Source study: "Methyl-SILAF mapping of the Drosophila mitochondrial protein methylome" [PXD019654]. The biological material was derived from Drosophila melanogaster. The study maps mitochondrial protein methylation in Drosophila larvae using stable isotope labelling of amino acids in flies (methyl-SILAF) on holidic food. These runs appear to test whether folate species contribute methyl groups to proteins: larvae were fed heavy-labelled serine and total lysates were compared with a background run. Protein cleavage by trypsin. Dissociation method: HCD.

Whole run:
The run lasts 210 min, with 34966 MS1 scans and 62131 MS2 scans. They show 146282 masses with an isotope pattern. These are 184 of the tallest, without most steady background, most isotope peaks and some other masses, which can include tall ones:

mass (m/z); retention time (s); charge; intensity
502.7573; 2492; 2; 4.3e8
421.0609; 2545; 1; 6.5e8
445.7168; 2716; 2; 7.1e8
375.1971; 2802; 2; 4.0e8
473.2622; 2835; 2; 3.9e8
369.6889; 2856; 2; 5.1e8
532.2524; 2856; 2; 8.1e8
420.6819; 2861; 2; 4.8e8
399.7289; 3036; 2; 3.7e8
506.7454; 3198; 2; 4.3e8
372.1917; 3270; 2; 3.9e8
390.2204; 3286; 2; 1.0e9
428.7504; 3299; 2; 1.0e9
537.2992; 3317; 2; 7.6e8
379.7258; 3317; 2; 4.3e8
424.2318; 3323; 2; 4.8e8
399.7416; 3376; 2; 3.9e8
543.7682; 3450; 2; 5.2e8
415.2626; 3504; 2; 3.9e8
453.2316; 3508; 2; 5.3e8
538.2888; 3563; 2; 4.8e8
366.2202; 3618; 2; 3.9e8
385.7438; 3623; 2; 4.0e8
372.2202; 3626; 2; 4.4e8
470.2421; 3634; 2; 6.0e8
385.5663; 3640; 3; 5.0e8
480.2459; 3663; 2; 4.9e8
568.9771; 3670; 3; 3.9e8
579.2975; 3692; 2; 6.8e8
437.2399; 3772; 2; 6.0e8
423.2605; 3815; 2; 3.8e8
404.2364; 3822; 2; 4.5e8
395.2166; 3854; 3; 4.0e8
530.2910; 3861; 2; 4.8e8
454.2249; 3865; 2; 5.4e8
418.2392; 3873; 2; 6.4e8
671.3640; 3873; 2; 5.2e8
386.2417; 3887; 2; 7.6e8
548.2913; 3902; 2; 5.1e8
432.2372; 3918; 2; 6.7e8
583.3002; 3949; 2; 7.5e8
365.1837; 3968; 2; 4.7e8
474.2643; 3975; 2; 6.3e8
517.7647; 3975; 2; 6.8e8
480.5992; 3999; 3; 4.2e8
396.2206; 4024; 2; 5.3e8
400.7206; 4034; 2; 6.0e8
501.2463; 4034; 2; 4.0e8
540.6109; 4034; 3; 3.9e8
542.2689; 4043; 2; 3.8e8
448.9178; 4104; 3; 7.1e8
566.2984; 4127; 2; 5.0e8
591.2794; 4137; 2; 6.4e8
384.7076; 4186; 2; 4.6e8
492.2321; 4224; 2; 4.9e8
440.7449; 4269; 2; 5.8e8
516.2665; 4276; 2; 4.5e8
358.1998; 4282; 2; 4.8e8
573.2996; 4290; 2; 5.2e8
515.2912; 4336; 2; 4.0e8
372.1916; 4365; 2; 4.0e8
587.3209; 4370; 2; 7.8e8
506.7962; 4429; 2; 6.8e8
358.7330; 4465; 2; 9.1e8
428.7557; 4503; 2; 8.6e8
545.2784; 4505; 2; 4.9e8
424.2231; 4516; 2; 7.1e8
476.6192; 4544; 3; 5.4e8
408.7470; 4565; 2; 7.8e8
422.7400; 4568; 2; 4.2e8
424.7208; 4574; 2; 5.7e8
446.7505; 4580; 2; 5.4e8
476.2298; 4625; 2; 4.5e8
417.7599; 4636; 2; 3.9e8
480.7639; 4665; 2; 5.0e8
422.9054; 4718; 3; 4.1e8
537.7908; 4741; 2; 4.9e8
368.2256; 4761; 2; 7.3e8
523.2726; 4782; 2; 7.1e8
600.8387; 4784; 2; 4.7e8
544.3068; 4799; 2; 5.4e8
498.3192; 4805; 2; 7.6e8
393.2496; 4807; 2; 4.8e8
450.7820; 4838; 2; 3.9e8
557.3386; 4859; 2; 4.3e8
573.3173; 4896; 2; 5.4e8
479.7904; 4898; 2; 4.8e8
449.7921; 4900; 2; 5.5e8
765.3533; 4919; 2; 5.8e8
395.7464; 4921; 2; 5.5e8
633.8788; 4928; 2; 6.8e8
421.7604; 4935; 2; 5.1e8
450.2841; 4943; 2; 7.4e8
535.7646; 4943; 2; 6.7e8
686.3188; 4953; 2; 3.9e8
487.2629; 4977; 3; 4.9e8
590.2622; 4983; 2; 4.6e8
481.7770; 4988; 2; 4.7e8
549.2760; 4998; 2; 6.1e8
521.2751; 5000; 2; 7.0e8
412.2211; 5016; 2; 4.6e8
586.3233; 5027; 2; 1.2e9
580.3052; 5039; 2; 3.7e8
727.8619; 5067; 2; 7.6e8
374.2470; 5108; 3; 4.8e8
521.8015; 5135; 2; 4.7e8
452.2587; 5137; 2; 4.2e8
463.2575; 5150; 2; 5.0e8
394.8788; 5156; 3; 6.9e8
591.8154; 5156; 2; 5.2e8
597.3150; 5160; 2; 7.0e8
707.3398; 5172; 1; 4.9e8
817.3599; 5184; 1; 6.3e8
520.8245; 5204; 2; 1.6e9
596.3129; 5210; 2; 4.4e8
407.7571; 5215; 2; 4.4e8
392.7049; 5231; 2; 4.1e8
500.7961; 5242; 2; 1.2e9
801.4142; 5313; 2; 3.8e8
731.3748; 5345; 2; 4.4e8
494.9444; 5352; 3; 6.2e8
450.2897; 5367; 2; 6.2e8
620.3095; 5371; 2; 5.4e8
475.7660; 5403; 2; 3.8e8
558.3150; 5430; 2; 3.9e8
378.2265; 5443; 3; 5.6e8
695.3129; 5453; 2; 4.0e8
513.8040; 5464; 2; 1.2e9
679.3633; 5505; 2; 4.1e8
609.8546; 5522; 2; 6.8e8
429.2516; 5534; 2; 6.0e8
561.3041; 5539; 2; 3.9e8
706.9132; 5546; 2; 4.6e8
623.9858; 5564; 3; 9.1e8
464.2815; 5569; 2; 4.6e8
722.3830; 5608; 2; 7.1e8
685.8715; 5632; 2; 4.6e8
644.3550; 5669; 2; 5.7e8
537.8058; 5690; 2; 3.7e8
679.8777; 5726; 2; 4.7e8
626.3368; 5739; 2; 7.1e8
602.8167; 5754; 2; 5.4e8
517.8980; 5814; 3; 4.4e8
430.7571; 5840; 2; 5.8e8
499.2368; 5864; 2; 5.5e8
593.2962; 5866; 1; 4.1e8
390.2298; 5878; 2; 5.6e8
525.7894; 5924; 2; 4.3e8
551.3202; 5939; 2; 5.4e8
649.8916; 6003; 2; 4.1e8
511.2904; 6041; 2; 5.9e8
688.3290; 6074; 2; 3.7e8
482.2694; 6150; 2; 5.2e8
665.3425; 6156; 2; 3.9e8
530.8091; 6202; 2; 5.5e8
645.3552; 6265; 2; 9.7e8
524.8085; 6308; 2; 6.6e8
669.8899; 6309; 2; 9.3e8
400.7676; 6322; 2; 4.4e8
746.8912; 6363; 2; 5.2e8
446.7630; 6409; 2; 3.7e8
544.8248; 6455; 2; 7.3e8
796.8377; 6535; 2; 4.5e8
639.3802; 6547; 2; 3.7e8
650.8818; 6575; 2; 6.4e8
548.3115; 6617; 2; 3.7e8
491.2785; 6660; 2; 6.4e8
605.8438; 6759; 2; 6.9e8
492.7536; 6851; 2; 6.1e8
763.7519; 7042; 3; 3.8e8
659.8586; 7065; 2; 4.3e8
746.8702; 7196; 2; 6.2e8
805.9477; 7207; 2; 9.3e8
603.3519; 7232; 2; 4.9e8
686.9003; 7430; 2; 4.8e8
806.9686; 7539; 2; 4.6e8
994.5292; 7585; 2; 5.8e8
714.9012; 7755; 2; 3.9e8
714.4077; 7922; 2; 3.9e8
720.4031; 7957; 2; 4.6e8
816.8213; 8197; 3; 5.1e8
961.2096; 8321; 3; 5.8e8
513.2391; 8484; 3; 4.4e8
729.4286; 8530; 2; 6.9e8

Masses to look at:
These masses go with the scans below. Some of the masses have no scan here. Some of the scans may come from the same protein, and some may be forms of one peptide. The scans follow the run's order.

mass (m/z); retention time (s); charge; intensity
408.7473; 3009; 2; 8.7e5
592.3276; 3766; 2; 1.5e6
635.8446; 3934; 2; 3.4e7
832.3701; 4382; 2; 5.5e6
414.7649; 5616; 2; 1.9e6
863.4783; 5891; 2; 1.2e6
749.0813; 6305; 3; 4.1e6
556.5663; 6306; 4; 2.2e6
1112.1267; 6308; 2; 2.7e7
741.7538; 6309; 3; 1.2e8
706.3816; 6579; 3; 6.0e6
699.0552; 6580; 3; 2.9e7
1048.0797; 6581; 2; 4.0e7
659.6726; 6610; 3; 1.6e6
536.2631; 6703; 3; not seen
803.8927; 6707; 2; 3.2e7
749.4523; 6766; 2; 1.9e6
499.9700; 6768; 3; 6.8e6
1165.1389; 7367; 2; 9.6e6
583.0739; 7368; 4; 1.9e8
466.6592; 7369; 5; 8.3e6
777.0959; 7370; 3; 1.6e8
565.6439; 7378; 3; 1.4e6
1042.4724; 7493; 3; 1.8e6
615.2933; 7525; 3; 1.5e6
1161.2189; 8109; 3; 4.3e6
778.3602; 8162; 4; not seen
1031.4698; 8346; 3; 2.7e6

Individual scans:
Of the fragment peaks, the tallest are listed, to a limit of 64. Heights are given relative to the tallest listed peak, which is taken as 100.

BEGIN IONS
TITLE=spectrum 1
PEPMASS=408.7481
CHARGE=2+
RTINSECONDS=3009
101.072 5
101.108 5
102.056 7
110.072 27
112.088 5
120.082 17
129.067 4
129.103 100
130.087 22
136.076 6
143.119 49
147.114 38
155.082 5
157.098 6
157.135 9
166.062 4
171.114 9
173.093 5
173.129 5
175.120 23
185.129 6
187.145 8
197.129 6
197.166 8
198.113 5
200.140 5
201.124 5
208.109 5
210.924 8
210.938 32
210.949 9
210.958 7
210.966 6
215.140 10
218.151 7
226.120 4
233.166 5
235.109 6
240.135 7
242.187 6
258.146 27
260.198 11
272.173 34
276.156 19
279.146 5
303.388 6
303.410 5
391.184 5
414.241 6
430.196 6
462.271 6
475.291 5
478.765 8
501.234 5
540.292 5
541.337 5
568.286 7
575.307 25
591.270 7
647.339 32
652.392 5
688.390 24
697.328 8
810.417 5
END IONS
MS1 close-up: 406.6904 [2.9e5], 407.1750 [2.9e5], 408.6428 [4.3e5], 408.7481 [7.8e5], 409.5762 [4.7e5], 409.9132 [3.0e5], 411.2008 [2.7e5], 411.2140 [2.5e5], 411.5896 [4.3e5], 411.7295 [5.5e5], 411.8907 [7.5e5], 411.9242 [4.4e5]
Candidate: KLALDEK, 0.95
From: Electron transfer flavoprotein subunit beta (Etfb, Q8MR58)
Fragment annotation: a(1) (101.11), E immonium (102.06), y(1)-H2O (129.10), y(1)-NH3 (130.09), y(1) (147.11), b(2) (242.19), y(2)-H2O (258.15), y(2) (276.16), y(3) (391.18), b(5) (541.34), y(5) (575.31), y(6) (688.39)

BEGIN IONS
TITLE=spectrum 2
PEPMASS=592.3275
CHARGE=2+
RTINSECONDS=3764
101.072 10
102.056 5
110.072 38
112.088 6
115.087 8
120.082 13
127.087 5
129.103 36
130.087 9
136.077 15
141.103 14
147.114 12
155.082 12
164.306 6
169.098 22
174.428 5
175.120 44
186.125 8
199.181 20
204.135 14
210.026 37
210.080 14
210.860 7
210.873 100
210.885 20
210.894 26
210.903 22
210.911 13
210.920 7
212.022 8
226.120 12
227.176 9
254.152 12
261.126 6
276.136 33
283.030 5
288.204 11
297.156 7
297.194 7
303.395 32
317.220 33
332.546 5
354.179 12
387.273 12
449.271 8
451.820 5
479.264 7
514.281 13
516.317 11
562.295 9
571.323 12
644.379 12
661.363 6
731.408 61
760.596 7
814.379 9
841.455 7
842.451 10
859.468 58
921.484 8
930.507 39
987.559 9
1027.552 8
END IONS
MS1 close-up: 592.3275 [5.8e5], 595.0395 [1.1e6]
Candidate: VGPAQSQEVIR, 0.99
From: Electron transfer flavoprotein subunit beta (Etfb, Q8MR58)
Fragment annotation: Q immonium (101.07), E immonium (102.06), R-NH3 immonium (112.09), a(2) (129.10), y(1) (175.12), int GPA (226.12), b(3) (254.15), y(2) (288.20), int PAQ (297.16), int GPAQ (354.18), y(3) (387.27), y(9) 2+ (514.28), y(4) (516.32), y(5) (644.38), y(6) (731.41), y(7)-H2O (841.46), y(7)-NH3 (842.45), y(7) (859.47), y(8) (930.51), y(9) (1027.55)

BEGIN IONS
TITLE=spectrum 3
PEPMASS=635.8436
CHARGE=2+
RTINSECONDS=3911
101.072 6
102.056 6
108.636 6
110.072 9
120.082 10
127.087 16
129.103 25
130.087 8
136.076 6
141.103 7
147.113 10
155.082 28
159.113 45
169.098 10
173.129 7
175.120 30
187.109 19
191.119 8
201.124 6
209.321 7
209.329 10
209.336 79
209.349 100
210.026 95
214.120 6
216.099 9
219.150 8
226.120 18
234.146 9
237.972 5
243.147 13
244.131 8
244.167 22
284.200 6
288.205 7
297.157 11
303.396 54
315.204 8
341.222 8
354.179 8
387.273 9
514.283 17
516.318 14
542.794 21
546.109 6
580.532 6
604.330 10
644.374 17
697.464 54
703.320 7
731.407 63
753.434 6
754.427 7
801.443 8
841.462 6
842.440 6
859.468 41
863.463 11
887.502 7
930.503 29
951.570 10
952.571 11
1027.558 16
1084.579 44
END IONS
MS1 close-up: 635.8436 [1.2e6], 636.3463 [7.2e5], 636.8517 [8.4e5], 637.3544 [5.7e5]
Against scan 2, this peptide measures about 87.03 Da heavier. Shared peaks include scan 2's y(3), y(4), y(5), y(6), y(7), y(8), y(9) and y(9) 2+.
Candidate: SVGPAQSQEVIR, 0.99
From: Electron transfer flavoprotein subunit beta (Etfb, Q8MR58)
Fragment annotation: Q immonium (101.07), E immonium (102.06), a(2) (159.11), b(2)-H2O (169.10), y(1) (175.12), b(2) (187.11), b(3)-H2O (226.12), b(3) (244.13), y(2) (288.21), int PAQ (297.16), int GPAQ (354.18), y(3) (387.27), y(9) 2+ (514.28), y(4) (516.32), y(10) 2+ (542.79), y(5) (644.37), y(6) (731.41), y(7)-H2O (841.46), y(7)-NH3 (842.44), y(7) (859.47), y(8) (930.50), y(9) (1027.56), y(10) (1084.58)

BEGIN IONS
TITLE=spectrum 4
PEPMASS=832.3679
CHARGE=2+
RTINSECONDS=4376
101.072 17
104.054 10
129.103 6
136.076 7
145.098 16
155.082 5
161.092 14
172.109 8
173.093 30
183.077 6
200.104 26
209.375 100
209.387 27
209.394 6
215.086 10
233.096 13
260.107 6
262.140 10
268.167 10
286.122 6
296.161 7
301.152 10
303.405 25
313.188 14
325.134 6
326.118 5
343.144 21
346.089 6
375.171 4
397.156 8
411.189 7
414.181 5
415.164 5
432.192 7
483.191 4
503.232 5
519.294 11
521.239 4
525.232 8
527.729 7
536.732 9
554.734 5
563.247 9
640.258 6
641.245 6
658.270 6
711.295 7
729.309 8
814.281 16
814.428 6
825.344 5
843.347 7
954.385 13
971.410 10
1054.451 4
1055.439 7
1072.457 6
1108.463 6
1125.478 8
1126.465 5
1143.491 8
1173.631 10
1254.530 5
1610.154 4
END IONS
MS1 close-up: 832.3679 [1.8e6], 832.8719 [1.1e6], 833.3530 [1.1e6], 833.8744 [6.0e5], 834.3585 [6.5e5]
Candidate: QAIDDDANQTAQMTAA, 0.99
From: Electron transfer flavoprotein subunit beta (Etfb, Q8MR58)
Fragment annotation: a(1) (101.07), M immonium (104.05), y(2) (161.09), a(2) (172.11), b(2)-NH3 (183.08), b(2) (200.10), y(3) (262.14), b(3)-NH3 (296.16), int QTA (301.15), b(3) (313.19), int DDD (346.09), y(4)-H2O (375.17), b(4)-NH3 (411.19), int TAQM (432.19), y(5)-H2O (503.23), y(5) (521.24), b(5)-H2O (525.23), b(6)-H2O (640.26), b(6)-NH3 (641.25), b(6) (658.27), b(7)-H2O (711.30), b(7) (729.31), b(8)-H2O (825.34), b(8) (843.35), b(9)-NH3 (954.39), b(9) (971.41), b(10)-H2O (1054.45), b(10)-NH3 (1055.44), b(10) (1072.46), b(11)-H2O (1125.48), b(11)-NH3 (1126.47), b(11) (1143.49), b(12)-NH3 (1254.53)

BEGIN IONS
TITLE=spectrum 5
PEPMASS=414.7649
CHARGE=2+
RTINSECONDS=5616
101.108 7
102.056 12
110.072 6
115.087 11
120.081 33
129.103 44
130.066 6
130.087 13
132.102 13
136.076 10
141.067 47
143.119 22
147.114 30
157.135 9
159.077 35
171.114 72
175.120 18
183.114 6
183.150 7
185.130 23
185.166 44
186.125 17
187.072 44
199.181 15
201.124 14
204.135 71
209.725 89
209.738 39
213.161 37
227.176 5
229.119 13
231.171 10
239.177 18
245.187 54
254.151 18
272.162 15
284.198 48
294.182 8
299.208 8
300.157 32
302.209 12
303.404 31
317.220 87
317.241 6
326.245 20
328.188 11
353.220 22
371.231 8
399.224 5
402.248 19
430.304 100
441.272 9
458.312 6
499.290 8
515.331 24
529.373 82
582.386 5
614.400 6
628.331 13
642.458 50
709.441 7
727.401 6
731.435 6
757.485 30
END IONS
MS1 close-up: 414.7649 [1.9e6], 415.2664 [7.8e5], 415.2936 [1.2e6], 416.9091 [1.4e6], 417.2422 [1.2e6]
Candidate: ADLVILGK, 0.99
From: Electron transfer flavoprotein subunit beta (Etfb, Q8MR58)
Fragment annotation: K immonium (101.11), y(1)-H2O (129.10), y(1)-NH3 (130.09), y(1) (147.11), a(2) (159.08), y(2)-H2O (186.13), b(2) (187.07), y(2) (204.14), a(3) (272.16), int ILG (284.20), y(3)-H2O (299.21), b(3) (300.16), y(3) (317.22), int LVI (326.25), int DLV (328.19), a(4) (371.23), b(4) (399.22), y(4) (430.30), int DLVI (441.27), y(5) (529.37), y(6) (642.46), y(7) (757.49)

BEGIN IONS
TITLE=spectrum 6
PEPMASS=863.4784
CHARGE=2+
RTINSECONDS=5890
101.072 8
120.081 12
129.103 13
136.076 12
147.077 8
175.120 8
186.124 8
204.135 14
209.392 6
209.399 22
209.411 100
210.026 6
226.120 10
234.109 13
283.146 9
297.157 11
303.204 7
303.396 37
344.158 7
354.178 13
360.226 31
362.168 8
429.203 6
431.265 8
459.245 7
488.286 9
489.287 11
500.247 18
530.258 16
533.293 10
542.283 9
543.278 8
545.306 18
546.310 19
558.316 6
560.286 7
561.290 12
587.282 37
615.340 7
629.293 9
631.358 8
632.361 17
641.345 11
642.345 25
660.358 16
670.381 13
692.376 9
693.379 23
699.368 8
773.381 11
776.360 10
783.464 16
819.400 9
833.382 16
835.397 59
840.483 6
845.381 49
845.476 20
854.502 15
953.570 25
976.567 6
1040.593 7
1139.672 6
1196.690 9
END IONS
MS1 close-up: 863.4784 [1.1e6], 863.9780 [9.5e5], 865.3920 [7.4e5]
Candidate: KLAEEVIAVSVGPAQSQ, 0.99
From: Electron transfer flavoprotein subunit beta (Etfb, Q8MR58)
Fragment annotation: Q immonium (101.07), y(1) (147.08), y(2) (234.11), y(3)-H2O (344.16), y(3) (362.17), y(5) (530.26), y(6) (587.28), b(6) (670.38), y(8) (773.38), b(7) (783.46), b(8) (854.50), b(9) (953.57), b(10) (1040.59), b(11) (1139.67), b(12) (1196.69)

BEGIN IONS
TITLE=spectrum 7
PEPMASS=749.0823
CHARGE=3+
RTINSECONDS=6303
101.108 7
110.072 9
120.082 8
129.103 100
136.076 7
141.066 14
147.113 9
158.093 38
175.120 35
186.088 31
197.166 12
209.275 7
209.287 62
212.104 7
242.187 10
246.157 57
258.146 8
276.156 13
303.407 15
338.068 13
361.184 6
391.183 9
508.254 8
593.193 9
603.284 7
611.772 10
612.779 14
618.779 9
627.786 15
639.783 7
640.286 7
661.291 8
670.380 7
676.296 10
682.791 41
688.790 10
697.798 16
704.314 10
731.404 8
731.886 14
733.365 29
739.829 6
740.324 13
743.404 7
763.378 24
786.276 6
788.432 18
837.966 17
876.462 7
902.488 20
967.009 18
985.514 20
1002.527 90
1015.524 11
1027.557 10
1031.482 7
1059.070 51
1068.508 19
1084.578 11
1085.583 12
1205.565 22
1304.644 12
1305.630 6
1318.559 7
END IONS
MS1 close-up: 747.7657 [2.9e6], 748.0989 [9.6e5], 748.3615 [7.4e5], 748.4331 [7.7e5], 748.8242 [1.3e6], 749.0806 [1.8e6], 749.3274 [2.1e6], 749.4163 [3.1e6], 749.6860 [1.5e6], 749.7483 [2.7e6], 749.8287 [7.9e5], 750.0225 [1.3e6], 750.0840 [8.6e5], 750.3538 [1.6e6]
Candidate: unassigned

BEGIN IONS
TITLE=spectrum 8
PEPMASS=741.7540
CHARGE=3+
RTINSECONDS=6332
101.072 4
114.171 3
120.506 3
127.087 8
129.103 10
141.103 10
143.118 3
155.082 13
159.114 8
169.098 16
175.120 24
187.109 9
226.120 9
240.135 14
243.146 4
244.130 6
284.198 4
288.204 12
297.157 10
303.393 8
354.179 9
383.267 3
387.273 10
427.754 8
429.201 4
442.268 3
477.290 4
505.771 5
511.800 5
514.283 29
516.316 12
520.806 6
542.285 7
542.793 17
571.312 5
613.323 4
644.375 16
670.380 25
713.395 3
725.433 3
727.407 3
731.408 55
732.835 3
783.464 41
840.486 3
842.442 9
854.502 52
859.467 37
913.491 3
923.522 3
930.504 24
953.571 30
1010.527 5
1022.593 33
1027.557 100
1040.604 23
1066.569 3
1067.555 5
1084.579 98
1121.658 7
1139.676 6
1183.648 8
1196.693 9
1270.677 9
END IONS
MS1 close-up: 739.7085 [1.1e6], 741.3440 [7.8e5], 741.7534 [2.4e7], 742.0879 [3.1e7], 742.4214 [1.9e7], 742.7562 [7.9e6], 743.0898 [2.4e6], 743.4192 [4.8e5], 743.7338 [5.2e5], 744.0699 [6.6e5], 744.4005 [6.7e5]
Relative to scan 6, the neutral mass is about 497.30 Da heavier. Shared peaks include that scan's b(6), b(7), b(8), b(9), b(10), b(11) and b(12). Shifted by that mass: that scan's y(1) to 644.38 (y(5) here), y(2) to 731.41 (y(6) here), y(3) to 859.47 (y(7) here), y(5) to 1027.56 (y(9) here), y(6) to 1084.58 (y(10) here).
Candidate: KLAEEVIAVSVGPAQSQEVIR, 0.99
From: Electron transfer flavoprotein subunit beta (Etfb, Q8MR58)
Fragment annotation: Q immonium (101.07), int GP-CO (127.09), int PA-CO (141.10), int GP (155.08), int VS-CO (159.11), int PA (169.10), y(1) (175.12), int VS (187.11), int GPA (226.12), int SVG (244.13), int VIA (284.20), y(2) (288.20), int PAQ (297.16), int GPAQ (354.18), int VIAV (383.27), y(3) (387.27), b(8) 2+ (427.75), int AEEV (429.20), b(4) (442.27), b(9) 2+ (477.29), y(9)-NH3 2+ (505.77), b(10)-H2O 2+ (511.80), y(9) 2+ (514.28), y(4) (516.32), b(10) 2+ (520.81), y(10) 2+ (542.79), b(5) (571.31), y(5) (644.38), b(6) (670.38), y(6)-H2O (713.40), y(6) (731.41), b(7) (783.46), y(7)-NH3 (842.44), b(8) (854.50), y(7) (859.47), y(8) (930.50), b(9) (953.57), y(9)-NH3 (1010.53), b(10)-H2O (1022.59), y(9) (1027.56), b(10) (1040.60), y(10)-H2O (1066.57), y(10)-NH3 (1067.56), y(10) (1084.58), b(11)-H2O (1121.66), b(11) (1139.68), y(11) (1183.65), b(12) (1196.69), y(12) (1270.68)

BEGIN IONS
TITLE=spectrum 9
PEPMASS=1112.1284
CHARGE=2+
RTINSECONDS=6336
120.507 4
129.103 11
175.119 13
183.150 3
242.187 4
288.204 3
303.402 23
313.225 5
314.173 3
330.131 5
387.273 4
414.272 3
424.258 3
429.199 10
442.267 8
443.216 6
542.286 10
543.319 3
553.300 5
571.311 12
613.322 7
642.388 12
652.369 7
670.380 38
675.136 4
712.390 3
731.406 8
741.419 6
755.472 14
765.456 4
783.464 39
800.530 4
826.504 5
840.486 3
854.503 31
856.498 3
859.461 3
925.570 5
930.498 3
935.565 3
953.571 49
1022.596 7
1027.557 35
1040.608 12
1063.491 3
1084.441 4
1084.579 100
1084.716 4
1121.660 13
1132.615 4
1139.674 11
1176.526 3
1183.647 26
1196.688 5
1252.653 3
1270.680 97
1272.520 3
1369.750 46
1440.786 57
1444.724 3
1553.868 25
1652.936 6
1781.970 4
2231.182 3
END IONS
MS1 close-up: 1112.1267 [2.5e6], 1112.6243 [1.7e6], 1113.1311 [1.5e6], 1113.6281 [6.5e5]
Same neutral mass as scan 8, at another charge and at about the same time. The peaks in common include scan 8's y(3), y(6), y(7), y(8), y(9), y(10), y(11) and y(12).
Candidate: KLAEEVIAVSVGPAQSQEVIR, 0.99
From: Electron transfer flavoprotein subunit beta (Etfb, Q8MR58)
Fragment annotation: y(1) (175.12), b(2) (242.19), y(2) (288.20), b(3) (313.23), int LAE (314.17), int AEE (330.13), y(3) (387.27), a(4) (414.27), b(4)-H2O (424.26), int AEEV (429.20), b(4) (442.27), int LAEE (443.22), a(5) (543.32), b(5)-H2O (553.30), b(5) (571.31), a(6) (642.39), b(6)-H2O (652.37), b(6) (670.38), y(14)-NH3 2+ (712.39), y(6) (731.41), a(7) (755.47), b(7)-H2O (765.46), b(7) (783.46), a(8) (826.50), b(8) (854.50), y(7) (859.46), a(9) (925.57), y(8) (930.50), b(9)-H2O (935.57), b(9) (953.57), b(10)-H2O (1022.60), y(9) (1027.56), b(10) (1040.61), y(10) (1084.58), b(11)-H2O (1121.66), b(11) (1139.67), y(11) (1183.65), b(12) (1196.69), y(12) (1270.68), y(13) (1369.75), y(14) (1440.79), y(15) (1553.87), y(16) (1652.94), y(17) (1781.97)

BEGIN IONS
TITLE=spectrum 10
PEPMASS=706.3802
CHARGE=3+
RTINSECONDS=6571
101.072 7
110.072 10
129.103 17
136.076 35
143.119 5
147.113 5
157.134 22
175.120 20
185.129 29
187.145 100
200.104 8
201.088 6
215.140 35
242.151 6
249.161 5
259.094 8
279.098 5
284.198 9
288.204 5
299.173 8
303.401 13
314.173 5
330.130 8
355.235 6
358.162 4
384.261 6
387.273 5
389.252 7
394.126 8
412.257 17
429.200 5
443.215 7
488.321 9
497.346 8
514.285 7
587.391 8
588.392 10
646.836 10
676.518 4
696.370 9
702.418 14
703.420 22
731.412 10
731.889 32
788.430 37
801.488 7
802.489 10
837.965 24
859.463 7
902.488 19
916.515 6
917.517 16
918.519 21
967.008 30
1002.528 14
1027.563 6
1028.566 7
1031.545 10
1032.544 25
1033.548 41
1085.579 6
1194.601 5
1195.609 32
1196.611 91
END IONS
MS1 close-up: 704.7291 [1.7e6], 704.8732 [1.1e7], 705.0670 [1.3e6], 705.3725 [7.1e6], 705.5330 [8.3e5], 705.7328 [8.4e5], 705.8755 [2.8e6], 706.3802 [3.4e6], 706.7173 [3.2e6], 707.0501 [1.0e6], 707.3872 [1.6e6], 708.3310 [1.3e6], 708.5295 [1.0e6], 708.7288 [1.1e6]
Candidate: no reliable match

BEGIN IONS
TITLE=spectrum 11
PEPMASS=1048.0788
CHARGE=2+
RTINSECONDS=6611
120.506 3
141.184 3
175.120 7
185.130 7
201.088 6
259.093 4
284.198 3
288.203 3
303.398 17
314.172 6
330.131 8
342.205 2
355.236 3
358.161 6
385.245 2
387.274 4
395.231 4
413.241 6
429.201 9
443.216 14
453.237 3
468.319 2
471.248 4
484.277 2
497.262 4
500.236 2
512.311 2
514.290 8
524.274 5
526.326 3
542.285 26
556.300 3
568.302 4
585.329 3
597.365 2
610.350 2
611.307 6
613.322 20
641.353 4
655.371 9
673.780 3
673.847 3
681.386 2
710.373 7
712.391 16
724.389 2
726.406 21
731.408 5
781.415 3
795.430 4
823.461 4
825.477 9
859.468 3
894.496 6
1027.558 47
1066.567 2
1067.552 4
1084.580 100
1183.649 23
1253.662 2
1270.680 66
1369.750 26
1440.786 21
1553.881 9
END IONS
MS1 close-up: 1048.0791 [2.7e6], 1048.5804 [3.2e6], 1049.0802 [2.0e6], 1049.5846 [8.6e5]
Relative to scan 8, the neutral mass is about 128.10 Da lighter. The peaks in common include scan 8's y(2), y(3), y(6), y(7), y(9), y(10), y(11) and y(12). Moved by the same mass: that scan's b(4) to 314.17 (b(3) here), b(5) to 443.22 (b(4) here), b(6) to 542.29 (b(5) here), b(7) to 655.37 (b(6) here), b(8) to 726.41 (b(7) here).
Candidate: LAEEVIAVSVGPAQSQEVIR, 0.99
From: Electron transfer flavoprotein subunit beta (Etfb, Q8MR58)
Fragment annotation: y(1) (175.12), b(2) (185.13), int AE (201.09), int EE (259.09), int VIA (284.20), y(2) (288.20), b(3) (314.17), int AEE (330.13), int EVI (342.21), int EEV (358.16), y(3) (387.27), int EVIA (413.24), int AEEV (429.20), b(4) (443.22), int EEVI (471.25), a(5) (514.29), b(5)-H2O (524.27), b(5) (542.29), b(6) (655.37), y(14)-NH3 2+ (712.39), b(7) (726.41), y(6) (731.41), b(8) (825.48), y(7) (859.47), b(9)-H2O (894.50), y(9) (1027.56), y(10)-H2O (1066.57), y(10)-NH3 (1067.55), y(10) (1084.58), y(11) (1183.65), y(12)-NH3 (1253.66), y(12) (1270.68), y(13) (1369.75), y(14) (1440.79), y(15) (1553.88)

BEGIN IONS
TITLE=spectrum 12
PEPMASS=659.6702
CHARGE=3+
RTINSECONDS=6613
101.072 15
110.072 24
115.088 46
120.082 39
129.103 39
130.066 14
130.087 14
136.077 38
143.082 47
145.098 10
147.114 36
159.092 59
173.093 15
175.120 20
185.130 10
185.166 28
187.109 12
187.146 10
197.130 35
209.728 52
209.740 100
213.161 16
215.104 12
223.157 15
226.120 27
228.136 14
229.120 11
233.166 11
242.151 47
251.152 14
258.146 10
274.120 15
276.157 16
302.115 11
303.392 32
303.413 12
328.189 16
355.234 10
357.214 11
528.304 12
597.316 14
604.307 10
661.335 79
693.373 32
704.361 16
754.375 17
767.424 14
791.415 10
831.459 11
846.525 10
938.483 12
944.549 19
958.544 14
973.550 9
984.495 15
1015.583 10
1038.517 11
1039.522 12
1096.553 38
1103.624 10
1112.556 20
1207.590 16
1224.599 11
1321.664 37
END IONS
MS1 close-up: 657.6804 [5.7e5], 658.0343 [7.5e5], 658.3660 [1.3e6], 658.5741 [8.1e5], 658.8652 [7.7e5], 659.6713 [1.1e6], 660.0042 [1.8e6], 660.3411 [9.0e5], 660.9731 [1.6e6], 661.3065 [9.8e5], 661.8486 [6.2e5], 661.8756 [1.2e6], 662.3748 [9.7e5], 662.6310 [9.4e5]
Candidate: AAVLDWPQGTFC(+57.02)NKIEK, 0.99
From: Electron transfer flavoprotein subunit beta (Etfb, Q8MR58)
Fragment annotation: Q immonium (101.07), a(2) (115.09), F immonium (120.08), y(1)-H2O (129.10), y(2)-NH3 2+ (130.07), y(1)-NH3 (130.09), b(2) (143.08), y(1) (147.11), W immonium (159.09), int VL-CO (185.17), int VL (213.16), int PQ (226.12), int LD (229.12), b(3) (242.15), y(2)-H2O (258.15), int DW-CO (274.12), y(2) (276.16), int DW (302.12), int VLD (328.19), b(4) (355.23), y(11) 2+ (661.34), y(12) 2+ (754.38), y(6) (791.42), b(9) (938.48), b(10) (1039.52), y(9) (1096.55), y(10)-NH3 (1207.59), y(10) (1224.60), y(11) (1321.66)

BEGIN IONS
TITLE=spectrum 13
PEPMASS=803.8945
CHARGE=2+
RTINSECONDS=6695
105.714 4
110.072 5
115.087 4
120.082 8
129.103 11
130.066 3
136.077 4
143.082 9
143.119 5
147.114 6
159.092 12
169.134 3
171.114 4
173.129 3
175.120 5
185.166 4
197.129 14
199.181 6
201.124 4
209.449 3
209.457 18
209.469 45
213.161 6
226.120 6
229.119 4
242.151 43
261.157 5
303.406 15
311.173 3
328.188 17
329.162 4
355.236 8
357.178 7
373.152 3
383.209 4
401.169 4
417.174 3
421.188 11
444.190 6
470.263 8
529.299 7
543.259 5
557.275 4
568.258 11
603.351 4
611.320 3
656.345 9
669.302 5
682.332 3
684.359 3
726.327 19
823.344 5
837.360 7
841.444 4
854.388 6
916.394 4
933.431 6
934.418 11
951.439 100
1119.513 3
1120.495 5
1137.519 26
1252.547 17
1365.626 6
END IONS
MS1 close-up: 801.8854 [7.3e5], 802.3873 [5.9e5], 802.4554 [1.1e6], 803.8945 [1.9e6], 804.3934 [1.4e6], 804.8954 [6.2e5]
Compared with scan 12, this peptide measures about 370.21 Da lighter. Recurring here: that scan's b(2), b(3), b(4) and y(1). Shifted by that mass: that scan's y(9) to 726.33 (y(6) here), y(10) to 854.39 (y(7) here), y(11) to 951.44 (y(8) here).
Candidate: AAVLDWPQGTFC(+57.02)NK, 0.99
From: Electron transfer flavoprotein subunit beta (Etfb, Q8MR58)
Fragment annotation: a(2) (115.09), F immonium (120.08), y(1)-H2O (129.10), b(2) (143.08), int AV-CO (143.12), y(1) (147.11), W immonium (159.09), int AV (171.11), int VL-CO (185.17), int LD-CO (201.12), int VL (213.16), int PQ (226.12), int LD (229.12), b(3) (242.15), y(2) (261.16), int VLD (328.19), b(4) (355.24), y(3) (421.19), b(5) (470.26), y(4) (568.26), b(6) (656.35), y(5) (669.30), y(6) (726.33), y(7)-NH3 (837.36), y(7) (854.39), y(8)-H2O (933.43), y(8)-NH3 (934.42), y(8) (951.44), y(9)-H2O (1119.51), y(9)-NH3 (1120.50), y(9) (1137.52), y(10) (1252.55), y(11) (1365.63)

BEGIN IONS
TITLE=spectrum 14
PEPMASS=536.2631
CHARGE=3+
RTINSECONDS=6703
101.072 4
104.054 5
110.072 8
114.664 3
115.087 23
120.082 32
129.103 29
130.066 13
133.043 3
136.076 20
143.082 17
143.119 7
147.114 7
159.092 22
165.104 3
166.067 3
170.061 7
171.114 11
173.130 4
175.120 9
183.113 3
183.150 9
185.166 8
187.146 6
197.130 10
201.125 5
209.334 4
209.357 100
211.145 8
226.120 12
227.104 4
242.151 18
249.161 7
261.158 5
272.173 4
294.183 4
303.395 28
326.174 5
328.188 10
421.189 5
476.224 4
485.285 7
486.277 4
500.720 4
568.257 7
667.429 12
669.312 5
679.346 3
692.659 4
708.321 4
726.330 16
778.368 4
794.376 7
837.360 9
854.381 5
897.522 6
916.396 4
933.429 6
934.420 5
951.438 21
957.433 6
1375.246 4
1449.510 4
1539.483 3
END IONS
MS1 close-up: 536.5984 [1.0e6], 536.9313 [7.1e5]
The same neutral mass as scan 13, at another charge and at about the same time. Recurring here: that scan's y(1), y(2), y(3), y(4), y(5), y(6), y(7) and y(8).
Candidate: AAVLDWPQGTFC(+57.02)NK, 0.99
From: Electron transfer flavoprotein subunit beta (Etfb, Q8MR58)
Fragment annotation: Q immonium (101.07), a(2) (115.09), F immonium (120.08), y(1)-H2O (129.10), C(cam) immonium (133.04), b(2) (143.08), y(1) (147.11), W immonium (159.09), b(3) (242.15), y(2) (261.16), int VLD (328.19), y(3) (421.19), y(8) 2+ (476.22), y(4) (568.26), y(5) (669.31), y(6)-H2O (708.32), y(6) (726.33), y(7)-NH3 (837.36), y(7) (854.38), y(8)-H2O (933.43), y(8)-NH3 (934.42), y(8) (951.44)

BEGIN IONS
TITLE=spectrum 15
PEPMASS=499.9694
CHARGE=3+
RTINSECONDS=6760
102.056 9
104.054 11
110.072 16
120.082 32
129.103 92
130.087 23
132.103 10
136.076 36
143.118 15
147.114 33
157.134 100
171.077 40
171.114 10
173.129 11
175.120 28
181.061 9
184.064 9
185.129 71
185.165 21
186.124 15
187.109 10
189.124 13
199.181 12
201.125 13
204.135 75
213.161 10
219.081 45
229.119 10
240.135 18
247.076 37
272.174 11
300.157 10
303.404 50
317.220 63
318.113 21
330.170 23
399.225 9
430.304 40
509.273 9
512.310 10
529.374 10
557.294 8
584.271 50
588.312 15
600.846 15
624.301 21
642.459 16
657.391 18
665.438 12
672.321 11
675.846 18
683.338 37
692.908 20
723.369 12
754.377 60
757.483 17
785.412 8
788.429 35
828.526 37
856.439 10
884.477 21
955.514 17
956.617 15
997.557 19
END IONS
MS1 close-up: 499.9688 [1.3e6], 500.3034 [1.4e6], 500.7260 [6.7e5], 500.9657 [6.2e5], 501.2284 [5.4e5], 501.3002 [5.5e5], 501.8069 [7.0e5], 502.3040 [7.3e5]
Against scan 5, this peptide measures about 669.37 Da heavier. Recurring here: scan 5's y(1), y(2), y(3), y(4), y(5), y(6) and y(7). Shifted by that mass: that scan's b(2) to 856.44 (b(8) here).
Candidate: LALDEKADLVILGK, 0.99
From: Electron transfer flavoprotein subunit beta (Etfb, Q8MR58)
Fragment annotation: E immonium (102.06), y(1)-H2O (129.10), y(1)-NH3 (130.09), y(1) (147.11), a(2) (157.13), b(2) (185.13), y(2)-H2O (186.12), y(2)-NH3 (187.11), y(2) (204.14), int ALD (300.16), y(3) (317.22), int ADLV (399.23), y(4) (430.30), y(5) (529.37), y(11) 2+ (600.85), y(6) (642.46), y(12) 2+ (657.39), y(13) 2+ (692.91), y(7) (757.48), y(8) (828.53), b(8) (856.44), y(9) (956.62)

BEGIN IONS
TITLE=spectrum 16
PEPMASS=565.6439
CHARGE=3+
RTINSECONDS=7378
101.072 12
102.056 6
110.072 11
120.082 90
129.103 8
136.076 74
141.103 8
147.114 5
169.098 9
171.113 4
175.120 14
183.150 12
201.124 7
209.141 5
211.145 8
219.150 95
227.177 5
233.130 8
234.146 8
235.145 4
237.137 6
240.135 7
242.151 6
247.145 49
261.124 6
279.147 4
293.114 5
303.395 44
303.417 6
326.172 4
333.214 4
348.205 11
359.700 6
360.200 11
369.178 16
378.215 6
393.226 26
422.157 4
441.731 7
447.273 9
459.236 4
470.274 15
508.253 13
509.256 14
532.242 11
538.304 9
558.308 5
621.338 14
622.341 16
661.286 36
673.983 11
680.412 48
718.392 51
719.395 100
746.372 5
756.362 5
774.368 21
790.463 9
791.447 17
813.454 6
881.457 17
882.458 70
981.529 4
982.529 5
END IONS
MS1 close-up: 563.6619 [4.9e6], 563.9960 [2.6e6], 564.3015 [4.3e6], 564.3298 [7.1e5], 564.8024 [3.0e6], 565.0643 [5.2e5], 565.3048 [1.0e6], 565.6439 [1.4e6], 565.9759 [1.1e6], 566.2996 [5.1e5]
Candidate: PAAEYELLQPIHVSK, 0.99
From: Electron transfer flavoprotein subunit beta (Etfb, Q8MR58)
Fragment annotation: Q immonium (101.07), E immonium (102.06), H immonium (110.07), y(1)-H2O (129.10), Y immonium (136.08), a(2) (141.10), y(1) (147.11), b(2) (169.10), y(2) (234.15), b(3) (240.14), y(3) (333.21), int PIH (348.21), b(4) (369.18), int EYE (422.16), int PIHV (447.27), y(4) (470.27), b(5) (532.24), b(6) (661.29), y(6) (680.41), y(12)-H2O 2+ (719.40), a(7) (746.37), b(7)-H2O (756.36), b(7) (774.37), y(7)-H2O (790.46), y(7)-NH3 (791.45)

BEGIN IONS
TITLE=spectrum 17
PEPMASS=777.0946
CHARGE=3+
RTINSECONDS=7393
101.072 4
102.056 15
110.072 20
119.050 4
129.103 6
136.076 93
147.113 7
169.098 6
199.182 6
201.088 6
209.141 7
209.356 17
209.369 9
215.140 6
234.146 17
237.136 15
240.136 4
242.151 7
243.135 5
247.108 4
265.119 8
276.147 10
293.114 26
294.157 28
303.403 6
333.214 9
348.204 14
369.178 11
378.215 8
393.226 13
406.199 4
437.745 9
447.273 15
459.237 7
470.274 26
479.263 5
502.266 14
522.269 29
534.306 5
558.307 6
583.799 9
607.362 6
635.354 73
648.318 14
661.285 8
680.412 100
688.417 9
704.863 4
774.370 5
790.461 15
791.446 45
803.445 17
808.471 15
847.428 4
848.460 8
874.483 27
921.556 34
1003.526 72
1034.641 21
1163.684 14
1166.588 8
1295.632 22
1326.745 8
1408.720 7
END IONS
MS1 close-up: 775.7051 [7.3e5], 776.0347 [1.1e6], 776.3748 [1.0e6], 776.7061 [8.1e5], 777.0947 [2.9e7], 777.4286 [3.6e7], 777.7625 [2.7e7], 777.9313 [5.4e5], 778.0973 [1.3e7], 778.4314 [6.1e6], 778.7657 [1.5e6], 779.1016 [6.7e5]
Relative to scan 16, this peptide measures about 634.35 Da heavier. Recurring here: that scan's y(1), y(2), y(3), y(4) and y(6). Shifted by that mass: that scan's b(2) to 803.45 (b(8) here), b(3) to 874.48 (b(9) here), b(4) to 1003.53 (b(10) here), b(5) to 1166.59 (b(11) here), b(6) to 1295.63 (b(12) here).
Candidate: GVHVEIPAAEYELLQPIHVSK, 0.99
From: Electron transfer flavoprotein subunit beta (Etfb, Q8MR58)
Fragment annotation: Q immonium (101.07), E immonium (102.06), H immonium (110.07), a(2) (129.10), Y immonium (136.08), y(1) (147.11), int PA (169.10), int AE (201.09), int VH-CO (209.14), int EI-CO (215.14), y(2) (234.15), int VH (237.14), int PAA (240.14), int LQ (242.15), int EI (243.14), int EY-CO (265.12), b(3)-H2O (276.15), int EY (293.11), b(3) (294.16), y(3) (333.21), int PIH (348.20), int PAAE (369.18), b(4) (393.23), int YEL (406.20), b(9) 2+ (437.75), int PIHV (447.27), y(4) (470.27), int HVEI (479.26), b(10) 2+ (502.27), b(5) (522.27), int PIHVS (534.31), b(11) 2+ (583.80), a(6) (607.36), b(6) (635.35), b(12) 2+ (648.32), int PAAEYE (661.29), y(6) (680.41), b(13) 2+ (704.86), y(7)-H2O (790.46), y(7)-NH3 (791.45), b(8) (803.45), y(7) (808.47), b(9) (874.48), y(8) (921.56), b(10) (1003.53), y(9) (1034.64), y(10) (1163.68), b(11) (1166.59), b(12) (1295.63), y(11) (1326.75), b(13) (1408.72)

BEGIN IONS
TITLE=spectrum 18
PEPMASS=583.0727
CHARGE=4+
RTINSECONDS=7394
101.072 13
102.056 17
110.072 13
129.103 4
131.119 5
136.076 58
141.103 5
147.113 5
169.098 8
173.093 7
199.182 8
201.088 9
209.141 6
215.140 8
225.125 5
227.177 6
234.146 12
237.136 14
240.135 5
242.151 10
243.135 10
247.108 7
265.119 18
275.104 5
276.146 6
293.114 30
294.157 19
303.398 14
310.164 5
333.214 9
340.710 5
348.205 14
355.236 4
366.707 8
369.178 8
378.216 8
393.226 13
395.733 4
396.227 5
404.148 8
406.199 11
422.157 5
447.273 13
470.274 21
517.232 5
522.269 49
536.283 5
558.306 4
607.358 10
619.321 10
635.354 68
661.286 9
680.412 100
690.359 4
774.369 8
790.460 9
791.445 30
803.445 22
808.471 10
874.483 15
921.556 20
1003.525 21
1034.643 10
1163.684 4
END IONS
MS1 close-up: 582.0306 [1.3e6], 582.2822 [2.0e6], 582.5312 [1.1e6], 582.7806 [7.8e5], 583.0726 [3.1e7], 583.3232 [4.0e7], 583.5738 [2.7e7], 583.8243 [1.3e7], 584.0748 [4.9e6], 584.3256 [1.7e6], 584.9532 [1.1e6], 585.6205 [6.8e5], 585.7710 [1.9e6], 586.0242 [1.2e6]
The same neutral mass as scan 17, in a different charge state and at about the same time. The peaks in common include scan 17's y(2), y(3), y(4), y(6), y(7), y(8), y(9) and y(10).
Candidate: GVHVEIPAAEYELLQPIHVSK, 0.99
From: Electron transfer flavoprotein subunit beta (Etfb, Q8MR58)
Fragment annotation: Q immonium (101.07), E immonium (102.06), H immonium (110.07), a(2) (129.10), Y immonium (136.08), int PA-CO (141.10), y(1) (147.11), int PA (169.10), int AE-CO (173.09), int LL-CO (199.18), int AE (201.09), int VH-CO (209.14), int EI-CO (215.14), int EI-H2O (225.13), int LL (227.18), y(2) (234.15), int VH (237.14), int PAA (240.14), int LQ (242.15), int EI (243.14), int EY-CO (265.12), int EY-H2O (275.10), b(3)-H2O (276.15), int EY (293.11), b(3) (294.16), y(3) (333.21), y(6) 2+ (340.71), int PIH (348.21), int LLQ (355.24), b(7) 2+ (366.71), int PAAE (369.18), b(4) (393.23), y(7)-H2O 2+ (395.73), y(7)-NH3 2+ (396.23), int EYE-H2O (404.15), int YEL (406.20), int EYE (422.16), int PIHV (447.27), y(4) (470.27), b(5) (522.27), a(6) (607.36), b(6) (635.35), int PAAEYE (661.29), y(6) (680.41), y(7)-H2O (790.46), y(7)-NH3 (791.45), b(8) (803.45), y(7) (808.47), b(9) (874.48), y(8) (921.56), b(10) (1003.53), y(9) (1034.64), y(10) (1163.68)

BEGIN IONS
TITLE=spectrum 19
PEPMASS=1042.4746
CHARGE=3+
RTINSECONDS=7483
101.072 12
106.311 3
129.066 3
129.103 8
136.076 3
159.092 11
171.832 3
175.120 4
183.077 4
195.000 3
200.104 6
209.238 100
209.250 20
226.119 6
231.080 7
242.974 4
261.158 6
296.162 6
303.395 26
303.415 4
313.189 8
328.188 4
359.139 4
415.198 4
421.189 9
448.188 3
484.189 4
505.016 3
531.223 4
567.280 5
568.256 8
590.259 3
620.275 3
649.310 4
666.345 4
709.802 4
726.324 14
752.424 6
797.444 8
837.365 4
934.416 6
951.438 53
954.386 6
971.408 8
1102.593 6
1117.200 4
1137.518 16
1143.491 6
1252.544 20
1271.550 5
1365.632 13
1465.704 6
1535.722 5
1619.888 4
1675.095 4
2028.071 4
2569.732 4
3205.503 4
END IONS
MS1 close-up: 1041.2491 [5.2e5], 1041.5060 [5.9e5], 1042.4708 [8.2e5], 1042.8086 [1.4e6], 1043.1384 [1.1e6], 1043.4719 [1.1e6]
Compared with scan 4, the neutral mass is about 1461.68 Da heavier. Shared peaks include scan 4's b(2), b(3), b(9) and b(11).
Candidate: QAIDDDANQTAQM(+15.99)TAAVLDWPQGTFC(+57.02)NK, 0.99
From: Electron transfer flavoprotein subunit beta (Etfb, Q8MR58)
Fragment annotation: a(1) (101.07), y(1)-H2O (129.10), W immonium (159.09), b(2)-NH3 (183.08), b(2) (200.10), int PQ (226.12), y(2) (261.16), b(3)-NH3 (296.16), b(3) (313.19), int VLD (328.19), int LDW (415.20), y(3) (421.19), int TAQM(+15.99) (448.19), y(4) (568.26), y(6) (726.32), y(7)-NH3 (837.37), y(8)-NH3 (934.42), y(8) (951.44), b(9)-NH3 (954.39), b(9) (971.41), y(9) (1137.52), b(11) (1143.49), y(10) (1252.54), b(12) (1271.55), y(11) (1365.63), y(13) (1535.72)

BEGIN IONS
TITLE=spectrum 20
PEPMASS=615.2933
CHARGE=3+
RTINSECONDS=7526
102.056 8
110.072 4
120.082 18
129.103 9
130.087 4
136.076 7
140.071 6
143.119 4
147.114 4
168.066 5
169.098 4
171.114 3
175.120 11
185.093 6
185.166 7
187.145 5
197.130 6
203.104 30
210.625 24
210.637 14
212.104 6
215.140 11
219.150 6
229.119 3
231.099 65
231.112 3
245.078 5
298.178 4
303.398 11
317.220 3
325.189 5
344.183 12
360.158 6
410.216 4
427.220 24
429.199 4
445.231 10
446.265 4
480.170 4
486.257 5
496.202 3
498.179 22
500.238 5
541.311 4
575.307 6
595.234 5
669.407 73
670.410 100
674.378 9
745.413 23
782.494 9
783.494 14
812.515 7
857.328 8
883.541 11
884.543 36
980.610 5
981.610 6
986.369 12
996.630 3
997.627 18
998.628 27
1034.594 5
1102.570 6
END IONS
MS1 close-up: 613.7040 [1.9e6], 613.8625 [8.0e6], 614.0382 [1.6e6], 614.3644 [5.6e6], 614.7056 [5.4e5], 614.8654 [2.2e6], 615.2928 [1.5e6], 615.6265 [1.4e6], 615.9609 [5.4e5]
Candidate: (+27.99)-HSMNPFDEIAVEEAVK, 0.80 or other, 0.20
From: Electron transfer flavoprotein subunit beta (Etfb, Q8MR58), if the peptide is right
Fragment annotation: E immonium (102.06), H immonium (110.07), F immonium (120.08), y(1)-H2O (129.10), y(1)-NH3 (130.09), y(1) (147.11), y(3) (317.22), y(4) (446.27), b(4)-H2O (480.17), b(4) (498.18), y(5) (575.31), b(5) (595.23), y(6) (674.38), y(7) (745.41), b(7) (857.33), b(8) (986.37), y(10) (1102.57)

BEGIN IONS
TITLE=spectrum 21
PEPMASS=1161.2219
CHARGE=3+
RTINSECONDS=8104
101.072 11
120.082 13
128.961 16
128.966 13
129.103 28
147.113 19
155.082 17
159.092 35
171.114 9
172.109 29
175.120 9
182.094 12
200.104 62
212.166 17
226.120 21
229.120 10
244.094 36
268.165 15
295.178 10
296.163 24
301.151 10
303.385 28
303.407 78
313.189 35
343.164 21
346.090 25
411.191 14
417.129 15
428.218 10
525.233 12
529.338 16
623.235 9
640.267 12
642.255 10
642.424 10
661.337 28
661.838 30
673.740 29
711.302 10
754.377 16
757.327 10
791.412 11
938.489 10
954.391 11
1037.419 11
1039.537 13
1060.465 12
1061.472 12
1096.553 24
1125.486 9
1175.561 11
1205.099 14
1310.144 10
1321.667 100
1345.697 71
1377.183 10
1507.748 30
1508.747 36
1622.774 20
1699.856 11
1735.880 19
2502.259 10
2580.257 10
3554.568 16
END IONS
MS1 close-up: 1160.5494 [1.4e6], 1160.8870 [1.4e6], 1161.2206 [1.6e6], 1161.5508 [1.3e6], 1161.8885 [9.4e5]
Candidate: QAIDDDANQTAQMTAAVLDWPQGTFC(+57.02)NKIEK with an M+2 precursor, 0.85 or other, 0.15
From: Electron transfer flavoprotein subunit beta (Etfb, Q8MR58)
Fragment annotation: a(1) (101.07), F immonium (120.08), y(1)-H2O (129.10), y(1) (147.11), W immonium (159.09), int AV (171.11), a(2) (172.11), b(2)-H2O (182.09), b(2) (200.10), int PQ (226.12), int ID (229.12), b(3)-H2O (295.18), b(3)-NH3 (296.16), int QTA (301.15), b(3) (313.19), int DDD (346.09), b(4)-NH3 (411.19), int DDDA (417.13), b(4) (428.22), b(5)-H2O (525.23), b(6)-H2O (640.27), y(11) 2+ (661.34), y(11) 2+ isotope (661.84), b(7)-H2O (711.30), y(12) 2+ (754.38), y(6) (791.41), y(7) (938.49), b(9)-NH3 (954.39), y(8) (1039.54), y(9) (1096.55), b(11)-H2O (1125.49), y(23)-H2O 2+ (1310.14), y(11) (1321.67), y(12) (1507.75), y(12) isotope (1508.75), y(13) (1622.77)

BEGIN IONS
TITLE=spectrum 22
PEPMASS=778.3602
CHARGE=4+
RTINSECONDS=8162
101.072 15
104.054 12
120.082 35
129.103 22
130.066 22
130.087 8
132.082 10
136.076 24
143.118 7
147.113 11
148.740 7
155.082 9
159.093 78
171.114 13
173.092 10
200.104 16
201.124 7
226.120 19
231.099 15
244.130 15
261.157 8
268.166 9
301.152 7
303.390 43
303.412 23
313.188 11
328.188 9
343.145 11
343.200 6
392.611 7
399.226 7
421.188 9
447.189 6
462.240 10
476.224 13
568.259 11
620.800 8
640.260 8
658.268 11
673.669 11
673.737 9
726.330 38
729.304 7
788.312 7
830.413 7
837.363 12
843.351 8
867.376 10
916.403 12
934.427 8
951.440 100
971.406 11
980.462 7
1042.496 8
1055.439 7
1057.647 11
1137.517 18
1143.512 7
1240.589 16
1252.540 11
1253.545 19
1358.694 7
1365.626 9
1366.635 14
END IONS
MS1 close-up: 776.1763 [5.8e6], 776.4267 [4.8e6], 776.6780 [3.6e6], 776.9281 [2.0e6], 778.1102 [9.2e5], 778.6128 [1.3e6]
Candidate: QAIDDDANQTAQMTAAVLDWPQGTFC(+57.02)NK with an M+1 precursor, 0.99
From: Electron transfer flavoprotein subunit beta (Etfb, Q8MR58)
Fragment annotation: a(1) (101.07), M immonium (104.05), F immonium (120.08), y(1)-H2O (129.10), y(1)-NH3 (130.09), int AV-CO (143.12), y(1) (147.11), int TA-H2O (155.08), W immonium (159.09), int AV (171.11), int TA (173.09), b(2) (200.10), int PQ (226.12), y(2)-NH3 (244.13), y(2) (261.16), int QTA (301.15), b(3) (313.19), int VLD (328.19), int TAAV (343.20), int AVLD (399.23), y(3) (421.19), y(8) 2+ (476.22), y(4) (568.26), b(6)-H2O (640.26), b(6) (658.27), y(6) (726.33), b(7) (729.30), y(7)-NH3 (837.36), b(8) (843.35), y(8) (951.44), b(9) (971.41), b(10)-NH3 (1055.44), y(9) (1137.52), y(10) (1252.54), b(12)-H2O (1253.55), y(11) (1365.63), y(11) isotope (1366.64)

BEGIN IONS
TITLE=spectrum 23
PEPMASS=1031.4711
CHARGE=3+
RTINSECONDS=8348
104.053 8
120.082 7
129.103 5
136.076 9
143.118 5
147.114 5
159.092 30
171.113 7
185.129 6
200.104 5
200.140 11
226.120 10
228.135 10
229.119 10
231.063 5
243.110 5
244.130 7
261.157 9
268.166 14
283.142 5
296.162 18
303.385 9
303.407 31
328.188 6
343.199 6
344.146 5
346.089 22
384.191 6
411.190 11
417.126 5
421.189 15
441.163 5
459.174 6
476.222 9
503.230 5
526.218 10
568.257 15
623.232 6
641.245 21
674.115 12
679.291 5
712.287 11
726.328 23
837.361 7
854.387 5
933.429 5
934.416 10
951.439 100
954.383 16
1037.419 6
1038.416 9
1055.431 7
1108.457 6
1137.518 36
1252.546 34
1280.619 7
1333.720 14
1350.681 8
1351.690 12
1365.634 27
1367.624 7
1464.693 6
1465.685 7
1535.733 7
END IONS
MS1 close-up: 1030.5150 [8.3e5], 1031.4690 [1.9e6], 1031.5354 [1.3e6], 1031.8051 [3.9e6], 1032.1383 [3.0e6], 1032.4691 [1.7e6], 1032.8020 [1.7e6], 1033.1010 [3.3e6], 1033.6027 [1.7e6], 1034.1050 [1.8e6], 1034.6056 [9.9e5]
Against scan 19, this peptide measures about 33.01 Da lighter. Recurring here: scan 19's y(3), y(4), y(6), y(8), y(9), y(10), y(11) and y(13).
Candidate: (-17.03)-QAIDDDANQTAQMTAAVLDWPQGTFC(+57.02)NK, 0.99
From: Electron transfer flavoprotein subunit beta (Etfb, Q8MR58)
Fragment annotation: M immonium (104.05), F immonium (120.08), y(1)-H2O (129.10), int AV-CO (143.12), y(1) (147.11), W immonium (159.09), int AV (171.11), int AI (185.13), int AQ (200.10), int PQ (226.12), int ID (229.12), int DD (231.06), int NQ (243.11), y(2)-NH3 (244.13), y(2) (261.16), a(3) (268.17), int PQG (283.14), b(3) (296.16), int VLD (328.19), int TAAV (343.20), int IDD (344.15), int DDD (346.09), int PQGT (384.19), b(4) (411.19), int DDDA (417.13), y(3) (421.19), int IDDD (459.17), y(8) 2+ (476.22), b(5) (526.22), y(4) (568.26), b(6)-H2O (623.23), b(6) (641.25), b(7) (712.29), y(6) (726.33), y(7)-NH3 (837.36), y(7) (854.39), y(8)-H2O (933.43), y(8)-NH3 (934.42), y(8) (951.44), b(9) (954.38), b(10)-H2O (1037.42), b(10)-NH3 (1038.42), b(10) (1055.43), b(11)-H2O (1108.46), y(9) (1137.52), y(10) (1252.55), y(11) (1365.63), y(12) (1464.69), y(12) isotope (1465.69), y(13) (1535.73)

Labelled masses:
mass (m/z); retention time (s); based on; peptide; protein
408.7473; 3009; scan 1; KLALDEK; Etfb
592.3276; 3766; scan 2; VGPAQSQEVIR; Etfb
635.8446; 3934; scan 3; SVGPAQSQEVIR; Etfb
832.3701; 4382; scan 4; QAIDDDANQTAQMTAA; Etfb
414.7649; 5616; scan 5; ADLVILGK; Etfb
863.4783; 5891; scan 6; KLAEEVIAVSVGPAQSQ; Etfb
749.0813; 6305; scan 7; unknown; -
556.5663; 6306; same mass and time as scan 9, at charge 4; KLAEEVIAVSVGPAQSQEVIR; Etfb
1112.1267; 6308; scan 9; KLAEEVIAVSVGPAQSQEVIR; Etfb
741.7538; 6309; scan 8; KLAEEVIAVSVGPAQSQEVIR; Etfb
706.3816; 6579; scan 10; unknown; -
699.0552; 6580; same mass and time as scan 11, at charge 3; LAEEVIAVSVGPAQSQEVIR; Etfb
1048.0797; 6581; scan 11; LAEEVIAVSVGPAQSQEVIR; Etfb
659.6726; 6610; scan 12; AAVLDWPQGTFC(+57.02)NKIEK; Etfb
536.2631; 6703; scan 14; AAVLDWPQGTFC(+57.02)NK; Etfb
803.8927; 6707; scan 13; AAVLDWPQGTFC(+57.02)NK; Etfb
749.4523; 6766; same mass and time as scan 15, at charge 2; LALDEKADLVILGK; Etfb
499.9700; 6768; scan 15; LALDEKADLVILGK; Etfb
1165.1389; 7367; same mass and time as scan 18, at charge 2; GVHVEIPAAEYELLQPIHVSK; Etfb
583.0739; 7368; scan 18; GVHVEIPAAEYELLQPIHVSK; Etfb
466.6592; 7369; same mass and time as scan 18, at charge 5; GVHVEIPAAEYELLQPIHVSK; Etfb
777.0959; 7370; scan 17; GVHVEIPAAEYELLQPIHVSK; Etfb
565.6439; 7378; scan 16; PAAEYELLQPIHVSK; Etfb
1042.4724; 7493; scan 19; QAIDDDANQTAQM(+15.99)TAAVLDWPQGTFC(+57.02)NK; Etfb
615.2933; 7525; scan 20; (+27.99)-HSMNPFDEIAVEEAVK (uncertain); Etfb, if the peptide is right
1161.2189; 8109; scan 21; QAIDDDANQTAQMTAAVLDWPQGTFC(+57.02)NKIEK with an M+2 precursor; Etfb
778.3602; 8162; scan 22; QAIDDDANQTAQMTAAVLDWPQGTFC(+57.02)NK with an M+1 precursor; Etfb
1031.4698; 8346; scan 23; (-17.03)-QAIDDDANQTAQMTAAVLDWPQGTFC(+57.02)NK; Etfb

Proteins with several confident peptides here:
- Scans 1, 2, 3, 4, 5, 6, 8, 9, 11, 12, 13, 14, 15, 16, 17, 18, 19, 21, 22 and 23: 15 peptides of Electron transfer flavoprotein subunit beta (Etfb, Q8MR58). These scans cover residues 55-75, 85-105 and 109-154 of its 254 residues. Scan 20 may belong here too.